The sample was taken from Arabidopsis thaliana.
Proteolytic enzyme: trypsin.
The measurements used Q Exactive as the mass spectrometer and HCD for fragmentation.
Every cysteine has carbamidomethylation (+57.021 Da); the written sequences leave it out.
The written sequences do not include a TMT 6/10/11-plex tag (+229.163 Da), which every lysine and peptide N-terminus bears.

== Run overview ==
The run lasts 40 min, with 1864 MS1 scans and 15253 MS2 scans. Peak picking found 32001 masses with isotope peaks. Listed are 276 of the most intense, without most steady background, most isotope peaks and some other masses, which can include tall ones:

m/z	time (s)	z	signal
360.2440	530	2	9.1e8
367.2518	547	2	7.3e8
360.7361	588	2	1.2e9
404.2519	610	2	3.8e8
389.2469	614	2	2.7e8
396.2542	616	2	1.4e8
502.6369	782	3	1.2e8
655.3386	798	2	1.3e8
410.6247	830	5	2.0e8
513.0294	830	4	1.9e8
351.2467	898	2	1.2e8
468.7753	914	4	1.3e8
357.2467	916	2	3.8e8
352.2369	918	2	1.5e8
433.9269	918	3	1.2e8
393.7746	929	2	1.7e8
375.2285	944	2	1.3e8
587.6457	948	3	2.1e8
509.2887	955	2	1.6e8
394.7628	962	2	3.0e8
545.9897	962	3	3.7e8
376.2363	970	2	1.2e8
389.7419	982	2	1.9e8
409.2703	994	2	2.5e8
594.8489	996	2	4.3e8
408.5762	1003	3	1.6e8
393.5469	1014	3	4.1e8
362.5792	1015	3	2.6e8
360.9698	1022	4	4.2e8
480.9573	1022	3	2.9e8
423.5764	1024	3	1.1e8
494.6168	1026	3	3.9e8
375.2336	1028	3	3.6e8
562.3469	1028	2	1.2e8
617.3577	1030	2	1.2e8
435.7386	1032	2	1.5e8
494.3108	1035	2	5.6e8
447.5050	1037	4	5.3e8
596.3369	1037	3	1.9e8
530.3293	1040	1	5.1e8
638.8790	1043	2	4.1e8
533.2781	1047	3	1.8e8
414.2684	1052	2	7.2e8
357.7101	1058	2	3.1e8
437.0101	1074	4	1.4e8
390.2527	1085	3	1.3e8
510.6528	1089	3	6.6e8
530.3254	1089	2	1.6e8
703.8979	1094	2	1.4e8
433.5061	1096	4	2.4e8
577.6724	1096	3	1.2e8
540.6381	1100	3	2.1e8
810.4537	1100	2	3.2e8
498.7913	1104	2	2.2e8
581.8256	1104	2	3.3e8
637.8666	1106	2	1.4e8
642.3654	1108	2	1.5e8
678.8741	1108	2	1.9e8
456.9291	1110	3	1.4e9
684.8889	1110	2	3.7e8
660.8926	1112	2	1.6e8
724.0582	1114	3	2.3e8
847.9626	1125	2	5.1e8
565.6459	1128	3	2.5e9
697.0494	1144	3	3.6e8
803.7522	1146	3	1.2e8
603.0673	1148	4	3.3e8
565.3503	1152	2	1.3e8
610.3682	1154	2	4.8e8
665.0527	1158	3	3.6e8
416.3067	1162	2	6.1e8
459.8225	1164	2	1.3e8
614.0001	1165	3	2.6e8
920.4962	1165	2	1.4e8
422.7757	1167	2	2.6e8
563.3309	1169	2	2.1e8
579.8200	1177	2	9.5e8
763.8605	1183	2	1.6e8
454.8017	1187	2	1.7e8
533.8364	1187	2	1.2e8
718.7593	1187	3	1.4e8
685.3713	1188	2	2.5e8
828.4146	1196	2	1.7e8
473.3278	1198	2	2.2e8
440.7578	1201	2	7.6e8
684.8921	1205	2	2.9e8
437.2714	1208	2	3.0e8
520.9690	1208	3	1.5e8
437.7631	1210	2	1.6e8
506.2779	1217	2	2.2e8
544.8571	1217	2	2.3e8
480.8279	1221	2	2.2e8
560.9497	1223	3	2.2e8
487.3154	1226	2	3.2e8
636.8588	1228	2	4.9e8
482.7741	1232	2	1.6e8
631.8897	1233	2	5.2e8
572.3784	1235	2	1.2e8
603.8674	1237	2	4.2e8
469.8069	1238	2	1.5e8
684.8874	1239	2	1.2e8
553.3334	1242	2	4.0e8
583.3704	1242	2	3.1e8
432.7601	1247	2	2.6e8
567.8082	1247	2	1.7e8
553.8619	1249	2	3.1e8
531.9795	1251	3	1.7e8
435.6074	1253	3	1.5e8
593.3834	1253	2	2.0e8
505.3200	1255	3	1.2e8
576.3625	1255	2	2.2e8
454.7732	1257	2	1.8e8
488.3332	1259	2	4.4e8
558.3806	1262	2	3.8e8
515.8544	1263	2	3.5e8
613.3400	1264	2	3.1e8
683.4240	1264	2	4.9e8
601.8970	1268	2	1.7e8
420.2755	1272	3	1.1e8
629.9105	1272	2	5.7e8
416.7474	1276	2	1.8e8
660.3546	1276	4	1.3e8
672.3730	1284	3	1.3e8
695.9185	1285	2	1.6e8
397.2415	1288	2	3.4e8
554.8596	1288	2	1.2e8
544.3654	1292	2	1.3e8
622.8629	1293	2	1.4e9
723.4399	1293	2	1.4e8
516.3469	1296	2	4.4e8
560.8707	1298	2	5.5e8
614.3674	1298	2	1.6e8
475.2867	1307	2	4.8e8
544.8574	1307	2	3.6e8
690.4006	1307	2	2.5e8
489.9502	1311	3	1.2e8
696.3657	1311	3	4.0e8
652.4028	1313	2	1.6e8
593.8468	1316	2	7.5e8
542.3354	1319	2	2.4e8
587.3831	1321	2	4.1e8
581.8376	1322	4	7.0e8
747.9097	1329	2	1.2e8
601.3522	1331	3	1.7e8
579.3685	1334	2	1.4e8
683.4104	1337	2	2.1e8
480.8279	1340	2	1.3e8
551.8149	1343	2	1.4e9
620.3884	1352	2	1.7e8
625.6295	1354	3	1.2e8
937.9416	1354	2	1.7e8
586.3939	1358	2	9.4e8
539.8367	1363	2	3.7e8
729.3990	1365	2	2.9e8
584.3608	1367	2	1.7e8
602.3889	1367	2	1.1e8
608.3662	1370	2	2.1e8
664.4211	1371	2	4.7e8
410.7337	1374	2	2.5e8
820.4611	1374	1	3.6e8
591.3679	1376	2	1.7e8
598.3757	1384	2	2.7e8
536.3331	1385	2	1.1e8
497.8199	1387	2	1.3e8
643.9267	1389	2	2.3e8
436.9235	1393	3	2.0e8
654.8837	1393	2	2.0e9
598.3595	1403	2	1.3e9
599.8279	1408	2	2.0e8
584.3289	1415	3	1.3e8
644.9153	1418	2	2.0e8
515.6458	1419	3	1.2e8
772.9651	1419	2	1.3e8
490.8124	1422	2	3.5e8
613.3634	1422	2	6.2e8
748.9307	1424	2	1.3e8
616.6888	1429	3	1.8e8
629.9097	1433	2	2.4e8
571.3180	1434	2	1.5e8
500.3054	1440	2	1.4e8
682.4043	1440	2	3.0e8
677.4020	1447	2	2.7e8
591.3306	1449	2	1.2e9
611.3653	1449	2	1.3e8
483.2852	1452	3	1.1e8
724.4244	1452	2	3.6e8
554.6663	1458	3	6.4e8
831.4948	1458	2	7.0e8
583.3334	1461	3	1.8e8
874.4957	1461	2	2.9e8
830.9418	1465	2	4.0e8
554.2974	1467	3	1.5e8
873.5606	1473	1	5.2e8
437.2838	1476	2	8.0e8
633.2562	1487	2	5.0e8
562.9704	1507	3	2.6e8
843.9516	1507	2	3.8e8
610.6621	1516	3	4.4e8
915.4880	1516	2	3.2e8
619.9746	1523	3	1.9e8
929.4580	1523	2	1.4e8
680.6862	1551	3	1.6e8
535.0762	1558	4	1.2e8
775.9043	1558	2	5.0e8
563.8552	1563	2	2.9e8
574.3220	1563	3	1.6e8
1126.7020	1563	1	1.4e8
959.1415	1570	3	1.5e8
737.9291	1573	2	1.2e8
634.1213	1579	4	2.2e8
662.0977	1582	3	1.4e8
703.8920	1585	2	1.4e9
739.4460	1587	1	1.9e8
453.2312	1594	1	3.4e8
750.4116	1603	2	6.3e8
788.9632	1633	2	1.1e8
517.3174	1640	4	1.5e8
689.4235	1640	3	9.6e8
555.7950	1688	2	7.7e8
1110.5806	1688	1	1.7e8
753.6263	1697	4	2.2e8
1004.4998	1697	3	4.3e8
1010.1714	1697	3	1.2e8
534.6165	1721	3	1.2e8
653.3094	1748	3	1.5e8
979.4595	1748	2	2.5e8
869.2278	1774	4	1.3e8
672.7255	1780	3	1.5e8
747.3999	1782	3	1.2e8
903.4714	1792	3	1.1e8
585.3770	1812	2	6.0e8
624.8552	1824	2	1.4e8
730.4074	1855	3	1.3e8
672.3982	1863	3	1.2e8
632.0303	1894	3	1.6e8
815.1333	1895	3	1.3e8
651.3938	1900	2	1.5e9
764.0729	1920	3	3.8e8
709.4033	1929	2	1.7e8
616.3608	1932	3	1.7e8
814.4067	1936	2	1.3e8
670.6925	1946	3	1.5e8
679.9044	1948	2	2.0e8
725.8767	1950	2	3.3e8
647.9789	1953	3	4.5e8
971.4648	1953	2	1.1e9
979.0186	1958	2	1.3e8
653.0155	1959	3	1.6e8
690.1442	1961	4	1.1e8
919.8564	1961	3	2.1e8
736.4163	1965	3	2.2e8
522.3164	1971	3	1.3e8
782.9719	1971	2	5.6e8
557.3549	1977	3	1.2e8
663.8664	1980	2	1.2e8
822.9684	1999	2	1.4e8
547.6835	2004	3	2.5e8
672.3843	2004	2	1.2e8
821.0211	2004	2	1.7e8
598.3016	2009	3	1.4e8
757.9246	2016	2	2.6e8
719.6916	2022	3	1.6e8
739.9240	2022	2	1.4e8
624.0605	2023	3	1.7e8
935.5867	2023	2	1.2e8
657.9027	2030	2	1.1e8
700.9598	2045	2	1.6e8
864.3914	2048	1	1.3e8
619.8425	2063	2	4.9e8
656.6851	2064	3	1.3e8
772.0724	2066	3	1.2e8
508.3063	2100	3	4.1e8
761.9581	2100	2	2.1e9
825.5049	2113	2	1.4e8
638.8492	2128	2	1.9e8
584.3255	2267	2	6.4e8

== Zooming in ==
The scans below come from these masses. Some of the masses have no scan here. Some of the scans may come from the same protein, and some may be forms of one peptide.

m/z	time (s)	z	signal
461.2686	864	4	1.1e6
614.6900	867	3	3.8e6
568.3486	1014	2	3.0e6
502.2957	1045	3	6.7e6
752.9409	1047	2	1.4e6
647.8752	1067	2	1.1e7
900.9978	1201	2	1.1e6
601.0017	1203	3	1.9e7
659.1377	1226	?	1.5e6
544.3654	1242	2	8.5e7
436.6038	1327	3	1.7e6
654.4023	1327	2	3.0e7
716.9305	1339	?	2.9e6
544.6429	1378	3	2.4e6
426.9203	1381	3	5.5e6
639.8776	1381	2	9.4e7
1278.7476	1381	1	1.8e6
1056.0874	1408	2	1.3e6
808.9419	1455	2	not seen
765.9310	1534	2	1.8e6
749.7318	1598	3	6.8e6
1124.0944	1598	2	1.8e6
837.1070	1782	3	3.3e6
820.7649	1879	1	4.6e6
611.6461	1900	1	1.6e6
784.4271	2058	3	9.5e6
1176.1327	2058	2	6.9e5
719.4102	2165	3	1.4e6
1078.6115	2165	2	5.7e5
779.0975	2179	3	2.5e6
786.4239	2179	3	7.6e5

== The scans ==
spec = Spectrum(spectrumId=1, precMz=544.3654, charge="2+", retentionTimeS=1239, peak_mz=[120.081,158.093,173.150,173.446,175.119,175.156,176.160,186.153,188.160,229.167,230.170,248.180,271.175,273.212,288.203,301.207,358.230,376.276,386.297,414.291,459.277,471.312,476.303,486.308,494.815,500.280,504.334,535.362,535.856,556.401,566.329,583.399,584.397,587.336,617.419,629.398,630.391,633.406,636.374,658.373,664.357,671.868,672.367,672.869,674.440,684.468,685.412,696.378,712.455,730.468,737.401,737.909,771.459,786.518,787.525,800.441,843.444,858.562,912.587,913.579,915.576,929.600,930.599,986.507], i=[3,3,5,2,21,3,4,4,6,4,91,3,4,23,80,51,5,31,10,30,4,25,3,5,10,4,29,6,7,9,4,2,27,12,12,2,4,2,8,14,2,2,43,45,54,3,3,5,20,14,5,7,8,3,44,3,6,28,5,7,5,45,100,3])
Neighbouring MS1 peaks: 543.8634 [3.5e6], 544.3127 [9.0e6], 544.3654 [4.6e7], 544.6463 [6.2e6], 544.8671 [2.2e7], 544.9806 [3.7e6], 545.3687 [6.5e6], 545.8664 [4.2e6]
Rank 1: no reliable match

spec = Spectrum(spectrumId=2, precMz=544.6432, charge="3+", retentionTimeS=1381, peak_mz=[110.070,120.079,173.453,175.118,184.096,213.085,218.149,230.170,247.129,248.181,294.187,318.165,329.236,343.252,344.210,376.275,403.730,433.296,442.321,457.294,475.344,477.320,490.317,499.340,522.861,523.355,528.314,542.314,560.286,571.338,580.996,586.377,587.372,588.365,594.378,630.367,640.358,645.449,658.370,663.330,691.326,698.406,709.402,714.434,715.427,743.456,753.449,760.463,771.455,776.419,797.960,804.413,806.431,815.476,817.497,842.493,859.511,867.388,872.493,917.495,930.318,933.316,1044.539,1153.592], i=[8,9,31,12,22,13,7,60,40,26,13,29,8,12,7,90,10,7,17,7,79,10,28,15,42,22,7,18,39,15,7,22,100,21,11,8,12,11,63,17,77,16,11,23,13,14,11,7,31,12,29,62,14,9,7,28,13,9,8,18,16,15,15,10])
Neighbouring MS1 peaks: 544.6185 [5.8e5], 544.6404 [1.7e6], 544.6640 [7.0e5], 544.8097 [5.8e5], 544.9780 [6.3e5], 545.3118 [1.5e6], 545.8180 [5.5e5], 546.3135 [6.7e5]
Rank 1: SENMLLQPNK
Match probability: 99%
Source protein: hypothetical protein (AT9943_LOCUS14375, A0A7G2EX61)
Peak assignments:
376.28 → y1
490.32 → y2
587.37 → y3
294.19 → y3++
715.43 → y4
658.37 → y9++
560.29 → b3
691.33 → b4
804.41 → b5
917.50 → b6
698.41 → y4-NH3
528.31 → y7-NH3++
663.33 → a4
776.42 → a5
230.17 → whole tag

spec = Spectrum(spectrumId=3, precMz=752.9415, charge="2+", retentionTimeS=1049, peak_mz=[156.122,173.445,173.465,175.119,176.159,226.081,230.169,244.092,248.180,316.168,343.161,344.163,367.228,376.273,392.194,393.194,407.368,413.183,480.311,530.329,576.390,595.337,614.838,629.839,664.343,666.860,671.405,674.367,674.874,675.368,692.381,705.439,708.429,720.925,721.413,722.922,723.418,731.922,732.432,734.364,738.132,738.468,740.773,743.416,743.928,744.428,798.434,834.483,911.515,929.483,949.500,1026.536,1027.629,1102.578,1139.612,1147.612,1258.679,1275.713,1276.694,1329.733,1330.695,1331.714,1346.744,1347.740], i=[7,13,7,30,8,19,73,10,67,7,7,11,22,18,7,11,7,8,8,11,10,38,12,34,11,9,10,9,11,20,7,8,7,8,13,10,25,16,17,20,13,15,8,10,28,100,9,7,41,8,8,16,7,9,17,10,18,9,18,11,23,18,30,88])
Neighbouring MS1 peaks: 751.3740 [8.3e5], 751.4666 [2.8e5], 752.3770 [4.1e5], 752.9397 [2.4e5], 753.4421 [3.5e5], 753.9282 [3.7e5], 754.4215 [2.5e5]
Rank 1: GLRDEELSK
Match probability: 98%
Source protein: Metal-dependent protein hydrolase (MJC20.7, F4K000)
Peak assignments:
376.27 → y1
576.39 → y3
705.44 → y4
834.48 → y5
949.50 → y6
671.41 → b4
929.48 → b6
743.93 → precursor-H2O++
744.43 → precursor-NH3++
230.17 → whole tag

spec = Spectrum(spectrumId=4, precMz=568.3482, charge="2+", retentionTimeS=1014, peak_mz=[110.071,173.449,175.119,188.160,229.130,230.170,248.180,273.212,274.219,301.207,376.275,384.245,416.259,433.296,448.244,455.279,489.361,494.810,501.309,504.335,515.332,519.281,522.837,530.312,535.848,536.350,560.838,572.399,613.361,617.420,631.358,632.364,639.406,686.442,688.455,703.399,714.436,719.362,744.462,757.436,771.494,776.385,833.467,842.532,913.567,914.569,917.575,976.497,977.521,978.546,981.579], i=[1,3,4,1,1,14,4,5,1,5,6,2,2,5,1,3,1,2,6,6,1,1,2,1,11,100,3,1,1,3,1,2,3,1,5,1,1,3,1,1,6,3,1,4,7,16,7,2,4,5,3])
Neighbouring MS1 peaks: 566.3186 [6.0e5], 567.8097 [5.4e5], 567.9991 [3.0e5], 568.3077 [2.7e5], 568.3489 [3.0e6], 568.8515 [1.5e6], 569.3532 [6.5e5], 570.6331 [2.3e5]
Rank 1: AM[+15.9949]ALAGK
Match probability: 99%
Source protein: Metal-dependent protein hydrolase (MJC20.7, F4K000)
Peak assignments:
376.28 → y1
433.30 → y2
504.34 → y3
617.42 → y4
688.46 → y5
301.21 → b1
448.24 → b2
519.28 → b3
632.36 → b4
703.40 → b5
771.49 → y6-CH4SO
384.25 → b2-CH4SO
455.28 → b3-CH4SO
639.41 → b5-CH4SO
273.21 → a1
536.35 → precursor-CH4SO++
230.17 → whole tag

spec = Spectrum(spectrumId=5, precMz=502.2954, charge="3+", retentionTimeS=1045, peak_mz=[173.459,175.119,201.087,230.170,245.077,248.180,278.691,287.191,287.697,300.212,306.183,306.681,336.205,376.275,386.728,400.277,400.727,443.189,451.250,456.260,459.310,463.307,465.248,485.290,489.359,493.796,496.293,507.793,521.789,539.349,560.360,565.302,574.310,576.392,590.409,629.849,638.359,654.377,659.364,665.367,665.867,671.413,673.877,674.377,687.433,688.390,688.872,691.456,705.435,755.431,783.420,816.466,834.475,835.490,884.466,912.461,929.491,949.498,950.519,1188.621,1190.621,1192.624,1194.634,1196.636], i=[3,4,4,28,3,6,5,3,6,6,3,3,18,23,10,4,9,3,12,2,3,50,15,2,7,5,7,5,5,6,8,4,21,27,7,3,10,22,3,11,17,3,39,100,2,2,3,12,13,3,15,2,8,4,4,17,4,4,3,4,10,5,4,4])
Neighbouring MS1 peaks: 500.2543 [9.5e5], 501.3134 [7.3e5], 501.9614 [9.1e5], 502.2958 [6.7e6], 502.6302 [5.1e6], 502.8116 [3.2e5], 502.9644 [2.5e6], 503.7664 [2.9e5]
The same neutral mass as scan 3, at another charge and at about the same time. The peaks in common include scan 3's b6, y1, y3, y4, y5 and y6.
Rank 1: GLRDEELSK
Match probability: 99%
Source protein: Metal-dependent protein hydrolase (MJC20.7, F4K000)
Peak assignments:
376.28 → y1
463.31 → y2
576.39 → y3
705.44 → y4
834.48 → y5
949.50 → y6
287.19 → b1
400.28 → b2
278.69 → b3++
336.21 → b4++
400.73 → b5++
929.49 → b6
465.25 → b6++
521.79 → b7++
565.30 → b8++
816.47 → y5-H2O
539.35 → b3-NH3
654.38 → b4-NH3
783.42 → b5-NH3
912.46 → b6-NH3
496.29 → precursor-H2O+++
245.08 → DE internal
230.17 → whole tag

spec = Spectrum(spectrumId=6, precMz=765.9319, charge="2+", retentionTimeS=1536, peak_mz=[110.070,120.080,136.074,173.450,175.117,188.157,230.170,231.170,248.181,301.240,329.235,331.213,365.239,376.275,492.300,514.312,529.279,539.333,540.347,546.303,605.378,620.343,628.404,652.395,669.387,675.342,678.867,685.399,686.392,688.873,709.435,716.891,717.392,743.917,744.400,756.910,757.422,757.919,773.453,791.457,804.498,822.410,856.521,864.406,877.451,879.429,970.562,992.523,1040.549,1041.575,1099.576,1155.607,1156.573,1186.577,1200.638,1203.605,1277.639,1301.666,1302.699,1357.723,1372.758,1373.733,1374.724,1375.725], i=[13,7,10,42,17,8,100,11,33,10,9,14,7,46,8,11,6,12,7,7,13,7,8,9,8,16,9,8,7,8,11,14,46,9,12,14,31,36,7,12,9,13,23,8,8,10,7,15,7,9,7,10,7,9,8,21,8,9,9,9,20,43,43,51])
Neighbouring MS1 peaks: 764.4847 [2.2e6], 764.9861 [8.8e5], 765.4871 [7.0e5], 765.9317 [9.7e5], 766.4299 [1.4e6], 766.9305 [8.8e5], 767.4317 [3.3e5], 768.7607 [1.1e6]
Rank 1: TTNEFGLYK
Match probability: 99%
Source protein: hypothetical protein (AT9943_LOCUS12158, A0A7G2EQU6)
Peak assignments:
376.28 → y1
539.33 → y2
709.44 → y4
856.52 → y5
1099.58 → y7
1200.64 → y8
331.21 → b1
546.30 → b3
675.34 → b4
822.41 → b5
879.43 → b6
992.52 → b7
529.28 → b3-NH3
756.91 → precursor-H2O++
757.42 → precursor-NH3++
120.08 → imm. F
136.07 → imm. Y
230.17 → whole tag
757.92 → precursor-NH3++ isotope

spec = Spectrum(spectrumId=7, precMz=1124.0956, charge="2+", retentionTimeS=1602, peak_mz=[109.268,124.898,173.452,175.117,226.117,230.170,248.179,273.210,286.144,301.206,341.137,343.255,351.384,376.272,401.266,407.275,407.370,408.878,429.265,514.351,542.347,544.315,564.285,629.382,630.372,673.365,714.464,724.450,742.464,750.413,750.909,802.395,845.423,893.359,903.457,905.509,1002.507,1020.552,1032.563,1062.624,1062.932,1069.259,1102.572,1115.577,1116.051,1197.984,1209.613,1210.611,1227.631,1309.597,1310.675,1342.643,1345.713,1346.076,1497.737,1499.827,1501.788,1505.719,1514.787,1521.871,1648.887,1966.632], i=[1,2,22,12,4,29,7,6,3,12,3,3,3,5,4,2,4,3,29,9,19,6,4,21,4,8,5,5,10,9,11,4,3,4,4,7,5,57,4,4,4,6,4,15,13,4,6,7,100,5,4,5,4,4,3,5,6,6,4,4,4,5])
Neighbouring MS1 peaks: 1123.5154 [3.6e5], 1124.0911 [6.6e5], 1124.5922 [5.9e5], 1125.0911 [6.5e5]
Rank 1: AQISIYDPQVTEEQIQR
Match probability: 99%
Source protein: UDP-glucose 6-dehydrogenase 4 (UGD4, Q9FM01)
Peak assignments:
175.12 → y1
544.32 → y4
673.37 → y5
802.40 → y6
903.46 → y7
1002.51 → y8
1227.63 → y10
1342.64 → y11
1505.72 → y12
301.21 → b1
429.27 → b2
542.35 → b3
629.38 → b4
742.46 → b5
1020.55 → b7
1209.61 → y10-H2O
1210.61 → y10-NH3
724.45 → b5-H2O
273.21 → a1
401.27 → a2
514.35 → a3
714.46 → a5
1115.58 → precursor-NH3++
226.12 → PQ internal
230.17 → whole tag

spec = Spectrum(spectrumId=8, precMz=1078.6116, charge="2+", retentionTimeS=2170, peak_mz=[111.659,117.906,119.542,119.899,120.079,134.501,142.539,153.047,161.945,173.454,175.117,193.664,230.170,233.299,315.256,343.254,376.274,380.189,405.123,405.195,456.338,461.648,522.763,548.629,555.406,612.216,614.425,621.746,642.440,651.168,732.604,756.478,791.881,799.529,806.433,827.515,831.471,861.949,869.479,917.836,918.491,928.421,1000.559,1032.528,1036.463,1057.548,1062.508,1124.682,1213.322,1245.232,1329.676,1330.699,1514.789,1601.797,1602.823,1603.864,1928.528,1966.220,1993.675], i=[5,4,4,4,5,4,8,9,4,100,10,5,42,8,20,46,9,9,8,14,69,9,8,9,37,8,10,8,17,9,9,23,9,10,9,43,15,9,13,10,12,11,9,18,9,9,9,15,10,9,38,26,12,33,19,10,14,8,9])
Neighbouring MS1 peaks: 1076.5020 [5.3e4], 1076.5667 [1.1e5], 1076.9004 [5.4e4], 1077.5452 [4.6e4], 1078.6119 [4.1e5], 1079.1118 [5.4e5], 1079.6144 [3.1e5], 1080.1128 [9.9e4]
Rank 1: LLVSGGAPLSPEIEEFLR
Match probability: 99%
Source protein: Long chain acyl-CoA synthetase 1 (LACS1, O22898)
Peak assignments:
175.12 → y1
806.43 → y6
1032.53 → y8
1514.79 → y14
1601.80 → y15
343.25 → b1
456.34 → b2
555.41 → b3
642.44 → b4
756.48 → b6
827.52 → b7
1124.68 → b10
315.26 → a1
120.08 → imm. F
230.17 → whole tag

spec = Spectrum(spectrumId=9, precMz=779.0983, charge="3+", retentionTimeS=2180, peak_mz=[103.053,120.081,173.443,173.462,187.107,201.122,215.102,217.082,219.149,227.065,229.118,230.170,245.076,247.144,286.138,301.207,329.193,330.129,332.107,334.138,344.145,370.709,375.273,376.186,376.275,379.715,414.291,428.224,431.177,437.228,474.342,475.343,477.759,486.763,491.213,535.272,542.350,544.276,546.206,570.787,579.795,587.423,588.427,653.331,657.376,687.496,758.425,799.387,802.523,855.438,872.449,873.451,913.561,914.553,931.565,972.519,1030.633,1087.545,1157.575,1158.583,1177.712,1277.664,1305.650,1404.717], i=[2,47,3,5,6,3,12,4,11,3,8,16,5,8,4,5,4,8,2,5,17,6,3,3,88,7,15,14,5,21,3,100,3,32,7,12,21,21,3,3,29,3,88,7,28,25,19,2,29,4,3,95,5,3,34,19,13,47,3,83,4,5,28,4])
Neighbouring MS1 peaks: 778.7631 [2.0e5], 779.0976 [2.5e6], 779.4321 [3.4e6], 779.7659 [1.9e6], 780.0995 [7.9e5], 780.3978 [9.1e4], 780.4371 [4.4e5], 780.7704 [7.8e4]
Rank 1: AIQDTDVDAFVEDVLVK
Match probability: 99%
Source protein: Sucrase/ferredoxin-like family protein (At3g27570, F4IWK4)
Peak assignments:
376.28 → y1
475.34 → y2
588.43 → y3
687.50 → y4
802.52 → y5
931.57 → y6
1030.63 → y7
1177.71 → y8
301.21 → b1
414.29 → b2
542.35 → b3
657.38 → b4
758.43 → b5
873.45 → b6
972.52 → b7
1087.55 → b8
1158.58 → b9
1305.65 → b10
1404.72 → b11
913.56 → y6-H2O
855.44 → b6-H2O
1277.66 → a10
187.11 → DV-CO internal
201.12 → VE-CO internal
215.10 → DV internal
217.08 → DT internal
219.15 → FV-CO internal
227.07 → ED-H2O internal
229.12 → VE internal
245.08 → ED internal
247.14 → FV internal
286.14 → VDA internal
330.13 → DVD internal
332.11 → DTD internal
334.14 → DAF internal
344.15 → VED internal
376.19 → FVE internal
431.18 → DTDV internal
491.21 → FVED internal
120.08 → imm. F
230.17 → whole tag

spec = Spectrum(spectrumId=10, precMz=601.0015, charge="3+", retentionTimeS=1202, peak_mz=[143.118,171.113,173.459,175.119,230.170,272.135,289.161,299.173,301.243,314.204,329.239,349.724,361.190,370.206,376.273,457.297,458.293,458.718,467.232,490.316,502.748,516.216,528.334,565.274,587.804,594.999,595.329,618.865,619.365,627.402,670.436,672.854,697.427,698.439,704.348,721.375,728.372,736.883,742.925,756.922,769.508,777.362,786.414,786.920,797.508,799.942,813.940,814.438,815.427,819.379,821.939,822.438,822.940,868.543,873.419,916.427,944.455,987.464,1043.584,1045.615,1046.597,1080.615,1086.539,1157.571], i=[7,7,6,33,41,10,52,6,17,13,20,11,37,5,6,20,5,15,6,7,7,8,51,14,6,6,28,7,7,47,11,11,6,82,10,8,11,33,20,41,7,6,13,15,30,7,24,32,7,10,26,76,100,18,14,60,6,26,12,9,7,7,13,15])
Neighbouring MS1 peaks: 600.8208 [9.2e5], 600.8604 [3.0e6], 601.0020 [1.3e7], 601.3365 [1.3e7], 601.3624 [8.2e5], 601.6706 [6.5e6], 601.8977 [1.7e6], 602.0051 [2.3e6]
Rank 1: VQAVAVAPDRFENR
Match probability: 99%
Source protein: Metal-dependent protein hydrolase (MJC20.7, F4K000)
Peak assignments:
175.12 → y1
289.16 → y2
565.27 → y4
721.38 → y5
361.19 → y5++
467.23 → y7++
502.75 → y8++
587.80 → y10++
672.85 → y12++
736.88 → y13++
329.24 → b1
457.30 → b2
528.33 → b3
627.40 → b4
698.44 → b5
797.51 → b6
868.54 → b7
1080.62 → b9
618.87 → b10++
756.92 → b12++
813.94 → b13++
272.14 → y2-NH3
704.35 → y5-NH3
819.38 → y6-NH3
916.43 → y7-NH3
458.72 → y7-NH3++
987.46 → y8-NH3
1086.54 → y9-NH3
1157.57 → y10-NH3
728.37 → y13-NH3++
301.24 → a1
769.51 → a6
595.00 → precursor-H2O+++
595.33 → precursor-NH3+++
143.12 → AV-CO internal
171.11 → AV internal
299.17 → QAV internal
370.21 → QAVA internal
230.17 → whole tag
619.37 → b10++ isotope
814.44 → b13++ isotope

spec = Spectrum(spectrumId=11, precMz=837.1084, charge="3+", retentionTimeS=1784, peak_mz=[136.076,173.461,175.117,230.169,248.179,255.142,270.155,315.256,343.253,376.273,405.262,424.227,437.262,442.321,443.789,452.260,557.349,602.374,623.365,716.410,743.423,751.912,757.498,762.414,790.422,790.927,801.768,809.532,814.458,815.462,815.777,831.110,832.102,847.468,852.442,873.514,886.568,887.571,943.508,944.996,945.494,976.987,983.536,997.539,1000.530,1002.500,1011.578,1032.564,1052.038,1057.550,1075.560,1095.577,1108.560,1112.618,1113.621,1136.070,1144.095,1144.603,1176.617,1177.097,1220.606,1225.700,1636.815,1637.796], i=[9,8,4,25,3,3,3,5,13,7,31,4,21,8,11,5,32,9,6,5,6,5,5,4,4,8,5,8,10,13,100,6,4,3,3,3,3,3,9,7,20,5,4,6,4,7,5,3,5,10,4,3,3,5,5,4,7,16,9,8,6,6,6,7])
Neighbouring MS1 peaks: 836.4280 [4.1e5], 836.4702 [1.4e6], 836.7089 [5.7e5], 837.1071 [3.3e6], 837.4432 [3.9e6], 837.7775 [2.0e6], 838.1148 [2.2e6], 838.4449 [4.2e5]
Rank 1: LVDWAEGGYLTSDKPM[+15.9949]PR
Match probability: 99%
Source protein: Long chain acyl-CoA synthetase 9, chloroplastic (LACS9, Q9CAP8)
Peak assignments:
175.12 → y1
873.51 → y5
437.26 → y5++
1075.56 → y7
1176.62 → y8
976.99 → y15++
343.25 → b1
442.32 → b2
557.35 → b3
743.42 → b4
814.46 → b5
943.51 → b6
1000.53 → b7
1057.55 → b8
1220.61 → b9
1636.82 → b13
997.54 → b14++
255.14 → y2-NH3
452.26 → y4-CH4SO
405.26 → y5-CH4SO++
1011.58 → y7-CH4SO
1112.62 → y8-CH4SO
1225.70 → y9-CH4SO
315.26 → a1
815.78 → precursor-CH4SO+++
831.11 → precursor-H2O+++
136.08 → imm. Y
230.17 → whole tag
1113.62 → y8-CH4SO isotope

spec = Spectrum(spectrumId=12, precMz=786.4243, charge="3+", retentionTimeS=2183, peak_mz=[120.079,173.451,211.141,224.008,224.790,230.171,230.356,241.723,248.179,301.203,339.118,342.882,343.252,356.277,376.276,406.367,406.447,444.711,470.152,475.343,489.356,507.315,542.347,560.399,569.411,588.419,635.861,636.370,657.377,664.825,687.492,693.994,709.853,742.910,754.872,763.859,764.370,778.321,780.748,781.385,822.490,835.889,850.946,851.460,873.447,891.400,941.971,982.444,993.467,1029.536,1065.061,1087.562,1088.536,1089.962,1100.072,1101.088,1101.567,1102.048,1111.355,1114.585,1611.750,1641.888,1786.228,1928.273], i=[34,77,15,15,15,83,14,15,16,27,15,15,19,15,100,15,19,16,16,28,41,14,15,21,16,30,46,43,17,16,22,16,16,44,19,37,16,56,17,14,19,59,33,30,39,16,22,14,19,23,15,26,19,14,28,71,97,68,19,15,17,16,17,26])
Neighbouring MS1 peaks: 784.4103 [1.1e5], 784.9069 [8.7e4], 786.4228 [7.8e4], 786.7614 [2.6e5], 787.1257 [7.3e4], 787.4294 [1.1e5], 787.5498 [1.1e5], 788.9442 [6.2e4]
Against scan 9, the neutral mass is about 21.98 Da heavier. Shared peaks include that scan's b1, b3, b4, b6, y1, y2, y3 and y4.
Rank 1: AIQDTDVDAFVEDVLVK, carrying a sodium ion in place of a proton (+21.982 Da) at an undetermined site
Match probability: 90%
Source protein: Sucrase/ferredoxin-like family protein (At3g27570, F4IWK4)
Peak assignments:
376.28 → y1
475.34 → y2
588.42 → y3
687.49 → y4
635.86 → y9++
742.91 → y11++
850.95 → y13++
301.20 → b1
542.35 → b3
657.38 → b4
873.45 → b6
780.75 → precursor-NH3+++
120.08 → imm. F
230.17 → whole tag

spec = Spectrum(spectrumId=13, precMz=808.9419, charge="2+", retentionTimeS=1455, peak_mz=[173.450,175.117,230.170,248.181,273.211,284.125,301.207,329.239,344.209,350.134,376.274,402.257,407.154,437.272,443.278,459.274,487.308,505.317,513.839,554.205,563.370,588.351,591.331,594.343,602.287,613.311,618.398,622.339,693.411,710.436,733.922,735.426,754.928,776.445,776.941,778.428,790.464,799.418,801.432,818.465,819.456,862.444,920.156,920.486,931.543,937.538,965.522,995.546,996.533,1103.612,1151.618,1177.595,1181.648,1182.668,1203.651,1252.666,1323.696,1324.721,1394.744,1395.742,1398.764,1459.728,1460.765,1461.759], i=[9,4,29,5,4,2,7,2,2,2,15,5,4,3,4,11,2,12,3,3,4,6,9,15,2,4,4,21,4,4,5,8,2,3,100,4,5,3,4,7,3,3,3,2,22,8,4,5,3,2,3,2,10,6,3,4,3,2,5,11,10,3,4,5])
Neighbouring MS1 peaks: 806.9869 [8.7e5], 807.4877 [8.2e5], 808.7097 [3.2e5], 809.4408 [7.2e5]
Rank 1: ATGYPVFM[+15.9949]EK
Match probability: 99%
Source protein: Protein DJ-1 homolog A (DJ1A, Q9FPF0)
Peak assignments:
376.27 → y1
505.32 → y2
799.42 → y4
995.55 → y6
301.21 → b1
402.26 → b2
459.27 → b3
622.34 → b4
818.47 → b6
965.52 → b7
487.31 → y2-H2O
588.35 → y3-CH4SO
735.43 → y4-CH4SO
931.54 → y6-CH4SO
273.21 → a1
594.34 → a4
790.46 → a6
937.54 → a7
776.94 → precursor-CH4SO++
230.17 → whole tag

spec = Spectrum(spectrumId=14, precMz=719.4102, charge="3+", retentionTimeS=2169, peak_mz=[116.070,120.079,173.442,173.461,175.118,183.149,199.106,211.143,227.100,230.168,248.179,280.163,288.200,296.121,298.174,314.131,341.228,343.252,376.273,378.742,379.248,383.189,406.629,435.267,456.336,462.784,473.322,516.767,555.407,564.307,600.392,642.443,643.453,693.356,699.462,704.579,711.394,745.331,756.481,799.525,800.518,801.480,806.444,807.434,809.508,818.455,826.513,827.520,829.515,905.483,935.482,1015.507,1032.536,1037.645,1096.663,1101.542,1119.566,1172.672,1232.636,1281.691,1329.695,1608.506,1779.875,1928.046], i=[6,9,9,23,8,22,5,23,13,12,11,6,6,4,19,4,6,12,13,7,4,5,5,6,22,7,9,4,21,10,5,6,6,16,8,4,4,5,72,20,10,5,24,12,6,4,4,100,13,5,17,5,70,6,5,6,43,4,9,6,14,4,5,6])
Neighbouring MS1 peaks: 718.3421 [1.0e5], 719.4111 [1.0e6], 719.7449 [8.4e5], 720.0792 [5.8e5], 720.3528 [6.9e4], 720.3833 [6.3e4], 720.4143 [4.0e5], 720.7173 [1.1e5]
The same neutral mass as scan 8, at another charge and at about the same time. The peaks in common include scan 8's b2, b3, b4, b6, b7, y1, y6 and y8.
Rank 1: LLVSGGAPLSPEIEEFLR
Match probability: 99%
Source protein: Long chain acyl-CoA synthetase 1 (LACS1, O22898)
Peak assignments:
175.12 → y1
288.20 → y2
435.27 → y3
564.31 → y4
693.36 → y5
806.44 → y6
935.48 → y7
1032.54 → y8
516.77 → y8++
1119.57 → y9
1232.64 → y10
1329.70 → y11
343.25 → b1
456.34 → b2
555.41 → b3
642.44 → b4
699.46 → b5
756.48 → b6
827.52 → b7
1037.65 → b9
1015.51 → y8-NH3
1101.54 → y9-H2O
809.51 → b7-H2O
799.53 → a7
183.15 → PL-CO internal
199.11 → PE-CO internal
211.14 → PL internal
227.10 → PE internal
280.16 → PLS-H2O internal
296.12 → SPE-H2O internal
298.17 → PLS internal
314.13 → SPE internal
120.08 → imm. F
230.17 → whole tag

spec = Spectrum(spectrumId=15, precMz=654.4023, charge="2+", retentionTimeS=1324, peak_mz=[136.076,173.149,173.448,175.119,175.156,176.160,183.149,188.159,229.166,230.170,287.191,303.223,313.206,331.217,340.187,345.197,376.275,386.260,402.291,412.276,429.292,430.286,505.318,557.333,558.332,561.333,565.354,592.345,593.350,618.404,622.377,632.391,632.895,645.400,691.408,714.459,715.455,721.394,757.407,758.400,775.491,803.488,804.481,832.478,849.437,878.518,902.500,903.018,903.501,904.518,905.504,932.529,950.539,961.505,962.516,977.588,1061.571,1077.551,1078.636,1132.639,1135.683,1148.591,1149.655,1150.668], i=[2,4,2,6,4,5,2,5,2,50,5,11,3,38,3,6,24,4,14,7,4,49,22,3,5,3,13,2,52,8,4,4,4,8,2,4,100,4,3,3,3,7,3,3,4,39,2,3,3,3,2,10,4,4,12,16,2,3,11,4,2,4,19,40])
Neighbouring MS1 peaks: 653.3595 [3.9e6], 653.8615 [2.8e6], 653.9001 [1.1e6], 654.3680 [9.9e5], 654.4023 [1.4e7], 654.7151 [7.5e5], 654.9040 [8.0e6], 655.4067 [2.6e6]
Rank 1: TVYPLEK
Match probability: 50%
Close rivals: TVYPIEK 50%
The sequence fits with Ile and with Leu.
Source protein: LIM domain-containing protein PLIM2a (PLIM2A, O80839) (or a close relative)
Peak assignments (top candidate):
376.28 → y1
505.32 → y2
618.40 → y3
715.46 → y4
878.52 → y5
977.59 → y6
331.22 → b1
430.29 → b2
593.35 → b3
803.49 → b5
932.53 → b6
412.28 → b2-H2O
303.22 → a1
402.29 → a2
565.35 → a3
775.49 → a5
645.40 → precursor-H2O++
340.19 → PLE internal
136.08 → imm. Y
230.17 → whole tag

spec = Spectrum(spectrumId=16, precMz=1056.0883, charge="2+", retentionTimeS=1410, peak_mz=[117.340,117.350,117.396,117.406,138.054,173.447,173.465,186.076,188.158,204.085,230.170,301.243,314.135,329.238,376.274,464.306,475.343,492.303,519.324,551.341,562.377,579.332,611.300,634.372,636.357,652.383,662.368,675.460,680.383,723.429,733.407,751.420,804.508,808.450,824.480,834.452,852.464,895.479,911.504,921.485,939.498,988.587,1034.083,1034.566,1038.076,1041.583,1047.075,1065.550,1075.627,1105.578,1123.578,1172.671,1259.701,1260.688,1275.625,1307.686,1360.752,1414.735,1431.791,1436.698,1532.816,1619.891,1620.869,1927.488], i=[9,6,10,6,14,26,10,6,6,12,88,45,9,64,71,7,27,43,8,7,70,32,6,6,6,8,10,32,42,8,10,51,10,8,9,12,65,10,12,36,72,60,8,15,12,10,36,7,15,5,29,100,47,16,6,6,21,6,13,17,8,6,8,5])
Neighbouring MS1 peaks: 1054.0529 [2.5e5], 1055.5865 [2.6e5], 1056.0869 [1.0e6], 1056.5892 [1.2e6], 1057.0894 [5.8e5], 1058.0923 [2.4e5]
Rank 1: VYSTATSPSPSEISVK
Match probability: 50%
Close rivals: VYSTATSPSPSELSVK 50%
The sequence fits with Ile and with Leu.
Source protein: Metal-dependent protein hydrolase (MJC20.7, F4K000)
Peak assignments (top candidate):
376.27 → y1
475.34 → y2
562.38 → y3
675.46 → y4
804.51 → y5
988.59 → y7
1075.63 → y8
1172.67 → y9
1259.70 → y10
1360.75 → y11
1431.79 → y12
1532.82 → y13
1619.89 → y14
329.24 → b1
492.30 → b2
579.33 → b3
680.38 → b4
751.42 → b5
852.46 → b6
939.50 → b7
1123.58 → b9
1307.69 → b11
1436.70 → b12
662.37 → b4-H2O
733.41 → b5-H2O
834.45 → b6-H2O
921.49 → b7-H2O
1105.58 → b9-H2O
301.24 → a1
464.31 → a2
551.34 → a3
652.38 → a4
723.43 → a5
911.50 → a7
1047.08 → precursor-H2O++
314.14 → PSE internal
611.30 → PSPSEI internal
230.17 → whole tag

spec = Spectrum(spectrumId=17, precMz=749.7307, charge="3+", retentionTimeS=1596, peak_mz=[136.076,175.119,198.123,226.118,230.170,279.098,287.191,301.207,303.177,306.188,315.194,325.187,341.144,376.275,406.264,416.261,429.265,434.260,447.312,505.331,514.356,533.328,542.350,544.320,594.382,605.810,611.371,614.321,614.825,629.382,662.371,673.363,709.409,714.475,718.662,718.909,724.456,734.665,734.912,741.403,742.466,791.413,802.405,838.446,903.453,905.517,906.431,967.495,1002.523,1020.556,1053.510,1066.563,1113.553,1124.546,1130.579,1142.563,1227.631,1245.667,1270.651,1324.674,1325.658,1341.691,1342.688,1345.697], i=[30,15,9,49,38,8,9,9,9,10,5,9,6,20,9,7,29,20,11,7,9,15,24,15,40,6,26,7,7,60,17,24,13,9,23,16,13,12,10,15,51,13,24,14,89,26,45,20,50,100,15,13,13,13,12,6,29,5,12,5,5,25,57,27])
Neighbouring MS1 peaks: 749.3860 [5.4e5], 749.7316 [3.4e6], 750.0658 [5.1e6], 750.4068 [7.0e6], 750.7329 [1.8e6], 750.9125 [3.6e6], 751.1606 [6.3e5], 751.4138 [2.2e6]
Same neutral mass as scan 7, at another charge and at about the same time. Recurring here: that scan's b7, y1, y4, y5, y6, y7, y8 and y10.
Rank 1: AQISIYDPQVTEEQIQR
Match probability: 99%
Source protein: UDP-glucose 6-dehydrogenase 4 (UGD4, Q9FM01)
Peak assignments:
175.12 → y1
303.18 → y2
416.26 → y3
544.32 → y4
673.36 → y5
802.41 → y6
903.45 → y7
1002.52 → y8
1130.58 → y9
1227.63 → y10
614.32 → y10++
301.21 → b1
429.27 → b2
542.35 → b3
629.38 → b4
742.47 → b5
1020.56 → b7
1245.67 → b9
1113.55 → y9-NH3
605.81 → y10-NH3++
611.37 → b4-H2O
724.46 → b5-H2O
514.36 → a3
714.48 → a5
198.12 → PQ-CO internal
226.12 → PQ internal
279.10 → YD internal
325.19 → PQV internal
341.14 → DPQ internal
136.08 → imm. Y
230.17 → whole tag
614.83 → y10++ isotope
Looks chimeric with: GFVEEDFAK (2+), giving y1 376.28, b2 434.26, y2 447.31, b3 533.33, y3 594.38, b4 662.37, y4 709.41, b5 791.41, y5 838.45, y6 967.50, b7 1053.51, y7 1066.56, b8 1124.55

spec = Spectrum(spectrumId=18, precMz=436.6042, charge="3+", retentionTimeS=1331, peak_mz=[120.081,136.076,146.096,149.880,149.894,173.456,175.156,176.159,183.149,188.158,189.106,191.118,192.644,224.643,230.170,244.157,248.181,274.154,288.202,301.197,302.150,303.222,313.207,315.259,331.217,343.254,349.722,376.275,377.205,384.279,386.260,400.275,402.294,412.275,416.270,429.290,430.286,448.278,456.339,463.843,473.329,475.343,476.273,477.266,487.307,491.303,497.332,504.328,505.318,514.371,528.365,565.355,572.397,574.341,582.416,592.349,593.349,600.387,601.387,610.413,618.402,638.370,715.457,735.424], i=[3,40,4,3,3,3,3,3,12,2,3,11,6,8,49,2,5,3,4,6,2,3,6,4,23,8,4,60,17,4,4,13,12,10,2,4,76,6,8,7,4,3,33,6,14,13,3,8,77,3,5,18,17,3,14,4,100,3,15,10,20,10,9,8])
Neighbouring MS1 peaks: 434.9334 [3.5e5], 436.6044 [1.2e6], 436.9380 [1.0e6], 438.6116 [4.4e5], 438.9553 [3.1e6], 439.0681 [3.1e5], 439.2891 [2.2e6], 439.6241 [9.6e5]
Rank 1: TVYPLEK
Match probability: 50%
Close rivals: TVYPIEK 50%
The sequence fits with Ile and with Leu.
Source protein: LIM domain-containing protein PLIM2a (PLIM2A, O80839) (or a close relative)
Peak assignments (top candidate):
376.28 → y1
505.32 → y2
618.40 → y3
715.46 → y4
331.22 → b1
430.29 → b2
593.35 → b3
487.31 → y2-H2O
244.16 → y2-H2O++
600.39 → y3-H2O
412.28 → b2-H2O
303.22 → a1
402.29 → a2
565.36 → a3
136.08 → imm. Y
230.17 → whole tag

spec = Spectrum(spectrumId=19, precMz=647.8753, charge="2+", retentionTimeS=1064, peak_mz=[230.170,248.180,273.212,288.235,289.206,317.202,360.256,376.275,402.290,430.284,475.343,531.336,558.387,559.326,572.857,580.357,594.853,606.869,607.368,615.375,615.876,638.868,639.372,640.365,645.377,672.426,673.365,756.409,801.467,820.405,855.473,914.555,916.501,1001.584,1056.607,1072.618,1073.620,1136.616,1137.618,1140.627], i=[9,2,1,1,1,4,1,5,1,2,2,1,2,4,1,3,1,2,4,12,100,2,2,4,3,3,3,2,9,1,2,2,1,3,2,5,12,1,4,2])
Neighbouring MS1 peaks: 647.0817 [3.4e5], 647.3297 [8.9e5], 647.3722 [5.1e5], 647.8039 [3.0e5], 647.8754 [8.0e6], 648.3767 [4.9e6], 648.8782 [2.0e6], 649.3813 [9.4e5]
Rank 1: SLENM[+15.9949]VK
Match probability: 90%
Source protein: Protein DJ-1 homolog A (DJ1A, Q9FPF0)
Peak assignments:
376.28 → y1
475.34 → y2
317.20 → b1
430.28 → b2
559.33 → b3
673.37 → b4
820.41 → b5
672.43 → y4-CH4SO
801.47 → y5-CH4SO
756.41 → b5-CH4SO
855.47 → b6-CH4SO
289.21 → a1
402.29 → a2
531.34 → a3
645.38 → a4
615.88 → precursor-CH4SO++
638.87 → precursor-H2O++
230.17 → whole tag
639.37 → precursor-H2O++ isotope

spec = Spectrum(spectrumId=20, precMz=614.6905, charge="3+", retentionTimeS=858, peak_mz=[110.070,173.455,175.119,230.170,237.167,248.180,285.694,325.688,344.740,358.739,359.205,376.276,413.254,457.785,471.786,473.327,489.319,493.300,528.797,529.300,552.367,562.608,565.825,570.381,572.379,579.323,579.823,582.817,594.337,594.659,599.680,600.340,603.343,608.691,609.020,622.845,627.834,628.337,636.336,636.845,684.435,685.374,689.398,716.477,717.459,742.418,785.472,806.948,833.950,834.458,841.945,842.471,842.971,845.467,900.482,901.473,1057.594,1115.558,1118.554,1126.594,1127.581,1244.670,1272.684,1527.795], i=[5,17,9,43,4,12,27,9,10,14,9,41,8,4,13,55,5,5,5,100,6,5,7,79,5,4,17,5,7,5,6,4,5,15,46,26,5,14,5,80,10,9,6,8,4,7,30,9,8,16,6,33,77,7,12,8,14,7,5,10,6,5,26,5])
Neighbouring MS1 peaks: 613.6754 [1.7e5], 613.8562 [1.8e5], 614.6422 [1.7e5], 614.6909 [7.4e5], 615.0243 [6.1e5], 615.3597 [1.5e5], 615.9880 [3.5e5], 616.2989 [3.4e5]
Rank 1: EKPEDTNPPK
Match probability: 99%
Source protein: Long chain acyl-CoA synthetase 1 (LACS1, O22898)
Peak assignments:
376.28 → y1
473.33 → y2
237.17 → y2++
570.38 → y3
285.69 → y3++
785.47 → y5
1126.59 → y8
716.48 → b2
358.74 → b2++
471.79 → b4++
1057.59 → b5
529.30 → b5++
579.82 → b6++
1272.68 → b7
636.85 → b7++
685.37 → b8++
552.37 → y3-H2O
627.83 → b7-H2O++
628.34 → b7-NH3++
608.69 → precursor-H2O+++
609.02 → precursor-NH3+++
230.17 → whole tag

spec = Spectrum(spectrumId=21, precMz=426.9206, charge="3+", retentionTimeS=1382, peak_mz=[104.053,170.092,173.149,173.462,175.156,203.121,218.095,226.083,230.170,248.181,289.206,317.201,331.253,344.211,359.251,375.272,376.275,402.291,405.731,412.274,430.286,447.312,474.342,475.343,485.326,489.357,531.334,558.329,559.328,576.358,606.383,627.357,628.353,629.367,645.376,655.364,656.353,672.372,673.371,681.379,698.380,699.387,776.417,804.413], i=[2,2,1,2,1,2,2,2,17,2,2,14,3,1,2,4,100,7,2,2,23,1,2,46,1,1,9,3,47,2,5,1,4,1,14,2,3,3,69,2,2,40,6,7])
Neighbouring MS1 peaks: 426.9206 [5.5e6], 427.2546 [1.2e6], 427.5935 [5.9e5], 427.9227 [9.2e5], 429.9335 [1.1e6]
Against scan 19, this peptide measures about 16.00 Da lighter. The peaks in common include scan 19's b1, b2, b3, b4, y1 and y2. Shifted by that mass: scan 19's b5 to 804.41.
Rank 1: SLENMVK
Match probability: 99%
Source protein: Protein DJ-1 homolog A (DJ1A, Q9FPF0)
Peak assignments:
376.28 → y1
475.34 → y2
606.38 → y3
317.20 → b1
430.29 → b2
559.33 → b3
673.37 → b4
804.41 → b5
359.25 → y1-NH3
412.27 → b2-H2O
655.36 → b4-H2O
289.21 → a1
402.29 → a2
531.33 → a3
645.38 → a4
776.42 → a5
104.05 → imm. M
230.17 → whole tag

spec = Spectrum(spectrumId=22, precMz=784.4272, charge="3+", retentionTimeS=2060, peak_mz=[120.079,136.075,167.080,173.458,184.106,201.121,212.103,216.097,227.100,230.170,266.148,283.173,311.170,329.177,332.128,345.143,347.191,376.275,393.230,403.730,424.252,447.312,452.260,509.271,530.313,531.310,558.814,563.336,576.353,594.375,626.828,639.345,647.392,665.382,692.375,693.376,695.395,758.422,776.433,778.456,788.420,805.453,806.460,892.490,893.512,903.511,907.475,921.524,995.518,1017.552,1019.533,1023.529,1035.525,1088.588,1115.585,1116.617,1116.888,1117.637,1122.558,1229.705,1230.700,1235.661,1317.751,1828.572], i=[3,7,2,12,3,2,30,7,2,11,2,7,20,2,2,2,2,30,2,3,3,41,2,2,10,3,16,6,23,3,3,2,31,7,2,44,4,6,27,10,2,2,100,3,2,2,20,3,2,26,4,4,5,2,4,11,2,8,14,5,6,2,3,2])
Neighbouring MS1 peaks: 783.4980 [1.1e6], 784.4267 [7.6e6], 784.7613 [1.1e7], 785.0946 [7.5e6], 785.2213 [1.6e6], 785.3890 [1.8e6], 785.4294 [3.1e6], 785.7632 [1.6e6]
Rank 1: SVNYLPNVLSQMEAEAK
Match probability: 99%
Source protein: D-amino-acid transaminase, chloroplastic (DAAT, Q8L493)
Peak assignments:
376.28 → y1
447.31 → y2
576.35 → y3
647.39 → y4
776.43 → y5
907.48 → y6
1035.53 → y7
1122.56 → y8
530.31 → b3
693.38 → b4
806.46 → b5
903.51 → b6
1017.55 → b7
1116.62 → b8
1229.71 → b9
758.42 → y5-H2O
665.38 → a4
184.11 → PN-CO internal
201.12 → LS internal
212.10 → PN internal
216.10 → SQ internal
311.17 → PNV internal
332.13 → MEA internal
424.25 → LPNV internal
639.35 → PNVLSQ internal
136.08 → imm. Y
230.17 → whole tag
1230.70 → b9 isotope

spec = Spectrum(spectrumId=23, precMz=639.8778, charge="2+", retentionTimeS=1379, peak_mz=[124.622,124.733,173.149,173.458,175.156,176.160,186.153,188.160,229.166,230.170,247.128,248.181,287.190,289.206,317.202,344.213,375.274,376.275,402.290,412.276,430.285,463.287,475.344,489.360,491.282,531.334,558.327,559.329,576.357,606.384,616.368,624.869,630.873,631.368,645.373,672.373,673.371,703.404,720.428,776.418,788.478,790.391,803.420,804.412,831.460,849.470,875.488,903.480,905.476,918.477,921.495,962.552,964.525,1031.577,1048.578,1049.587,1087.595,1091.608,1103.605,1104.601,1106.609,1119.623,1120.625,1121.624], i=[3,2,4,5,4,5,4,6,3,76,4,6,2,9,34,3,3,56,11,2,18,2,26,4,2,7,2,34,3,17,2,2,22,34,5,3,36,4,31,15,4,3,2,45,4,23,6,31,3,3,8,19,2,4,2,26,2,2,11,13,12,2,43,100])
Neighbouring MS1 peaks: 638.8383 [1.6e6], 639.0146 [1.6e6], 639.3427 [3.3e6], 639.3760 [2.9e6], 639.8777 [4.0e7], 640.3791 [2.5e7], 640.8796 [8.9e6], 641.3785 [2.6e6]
The same neutral mass as scan 21, at another charge and at about the same time. Recurring here: scan 21's b1, b2, b3, b4, b5, y1, y2 and y3.
Rank 1: SLENMVK
Match probability: 99%
Source protein: Protein DJ-1 homolog A (DJ1A, Q9FPF0)
Peak assignments:
376.28 → y1
475.34 → y2
606.38 → y3
720.43 → y4
849.47 → y5
962.55 → y6
317.20 → b1
430.29 → b2
559.33 → b3
673.37 → b4
804.41 → b5
903.48 → b6
703.40 → y4-NH3
831.46 → y5-H2O
412.28 → b2-H2O
289.21 → a1
402.29 → a2
531.33 → a3
645.37 → a4
776.42 → a5
875.49 → a6
630.87 → precursor-H2O++
631.37 → precursor-NH3++
230.17 → whole tag

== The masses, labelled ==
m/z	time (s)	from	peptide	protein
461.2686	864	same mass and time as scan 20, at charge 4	EKPEDTNPPK	LACS1
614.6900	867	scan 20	EKPEDTNPPK	LACS1
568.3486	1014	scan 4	AM[+15.9949]ALAGK	MJC20.7
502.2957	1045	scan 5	GLRDEELSK	MJC20.7
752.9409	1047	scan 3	GLRDEELSK	MJC20.7
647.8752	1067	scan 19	SLENM[+15.9949]VK	DJ1A
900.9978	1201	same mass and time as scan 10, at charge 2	VQAVAVAPDRFENR	MJC20.7
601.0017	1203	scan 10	VQAVAVAPDRFENR	MJC20.7
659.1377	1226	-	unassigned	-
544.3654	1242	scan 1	unassigned	-
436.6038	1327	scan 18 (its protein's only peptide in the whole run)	TVYPLEK (I or L uncertain)	PLIM2A (or a close relative) (rests on one peptide)
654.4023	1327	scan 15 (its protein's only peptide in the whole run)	TVYPLEK (I or L uncertain)	PLIM2A (or a close relative) (rests on one peptide)
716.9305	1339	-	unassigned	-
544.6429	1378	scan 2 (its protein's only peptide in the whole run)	SENMLLQPNK	hypothetical protein (A0A7G2EX61) (rests on one peptide)
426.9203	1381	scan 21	SLENMVK	DJ1A
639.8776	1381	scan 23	SLENMVK	DJ1A
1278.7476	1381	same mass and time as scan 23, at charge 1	SLENMVK	DJ1A
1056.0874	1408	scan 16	VYSTATSPSPSEISVK (I or L uncertain)	MJC20.7
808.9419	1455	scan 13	ATGYPVFM[+15.9949]EK	DJ1A
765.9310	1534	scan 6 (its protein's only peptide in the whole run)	TTNEFGLYK	hypothetical protein (A0A7G2EQU6) (rests on one peptide)
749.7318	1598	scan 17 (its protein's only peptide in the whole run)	AQISIYDPQVTEEQIQR	UGD4 (rests on one peptide)
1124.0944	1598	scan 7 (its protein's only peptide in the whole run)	AQISIYDPQVTEEQIQR	UGD4 (rests on one peptide)
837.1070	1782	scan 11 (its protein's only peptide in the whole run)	LVDWAEGGYLTSDKPM[+15.9949]PR	LACS9 (rests on one peptide)
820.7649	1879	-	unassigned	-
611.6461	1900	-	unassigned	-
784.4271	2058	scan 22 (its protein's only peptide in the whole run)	SVNYLPNVLSQMEAEAK	DAAT (rests on one peptide)
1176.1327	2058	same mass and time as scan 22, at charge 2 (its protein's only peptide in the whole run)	SVNYLPNVLSQMEAEAK	DAAT (rests on one peptide)
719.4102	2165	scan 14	LLVSGGAPLSPEIEEFLR	LACS1
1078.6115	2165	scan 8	LLVSGGAPLSPEIEEFLR	LACS1
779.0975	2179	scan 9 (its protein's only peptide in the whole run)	AIQDTDVDAFVEDVLVK	Sucrase/ferredoxin-like family protein (F4IWK4) (rests on one peptide)
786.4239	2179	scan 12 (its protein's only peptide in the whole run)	AIQDTDVDAFVEDVLVK plus a sodium ion in place of a proton (+21.982 Da), site not determined	Sucrase/ferredoxin-like family protein (F4IWK4) (rests on one peptide)

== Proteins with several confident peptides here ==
- Scans 3, 4, 5, 10 and 16: 4 peptides of Metal-dependent protein hydrolase (MJC20.7, F4K000). These scans cover residues 36-51, 225-231, 308-321 and 330-338 of its 373 residues.
- Scans 8, 14 and 20: 2 peptides of Long chain acyl-CoA synthetase 1 (LACS1, O22898). These scans cover residues 209-218 and 387-404 of its 660 residues.
- Scans 13, 19, 21 and 23: 2 peptides of Protein DJ-1 homolog A (DJ1A, Q9FPF0). These scans cover residues 88-94 and 125-134 of its 392 residues.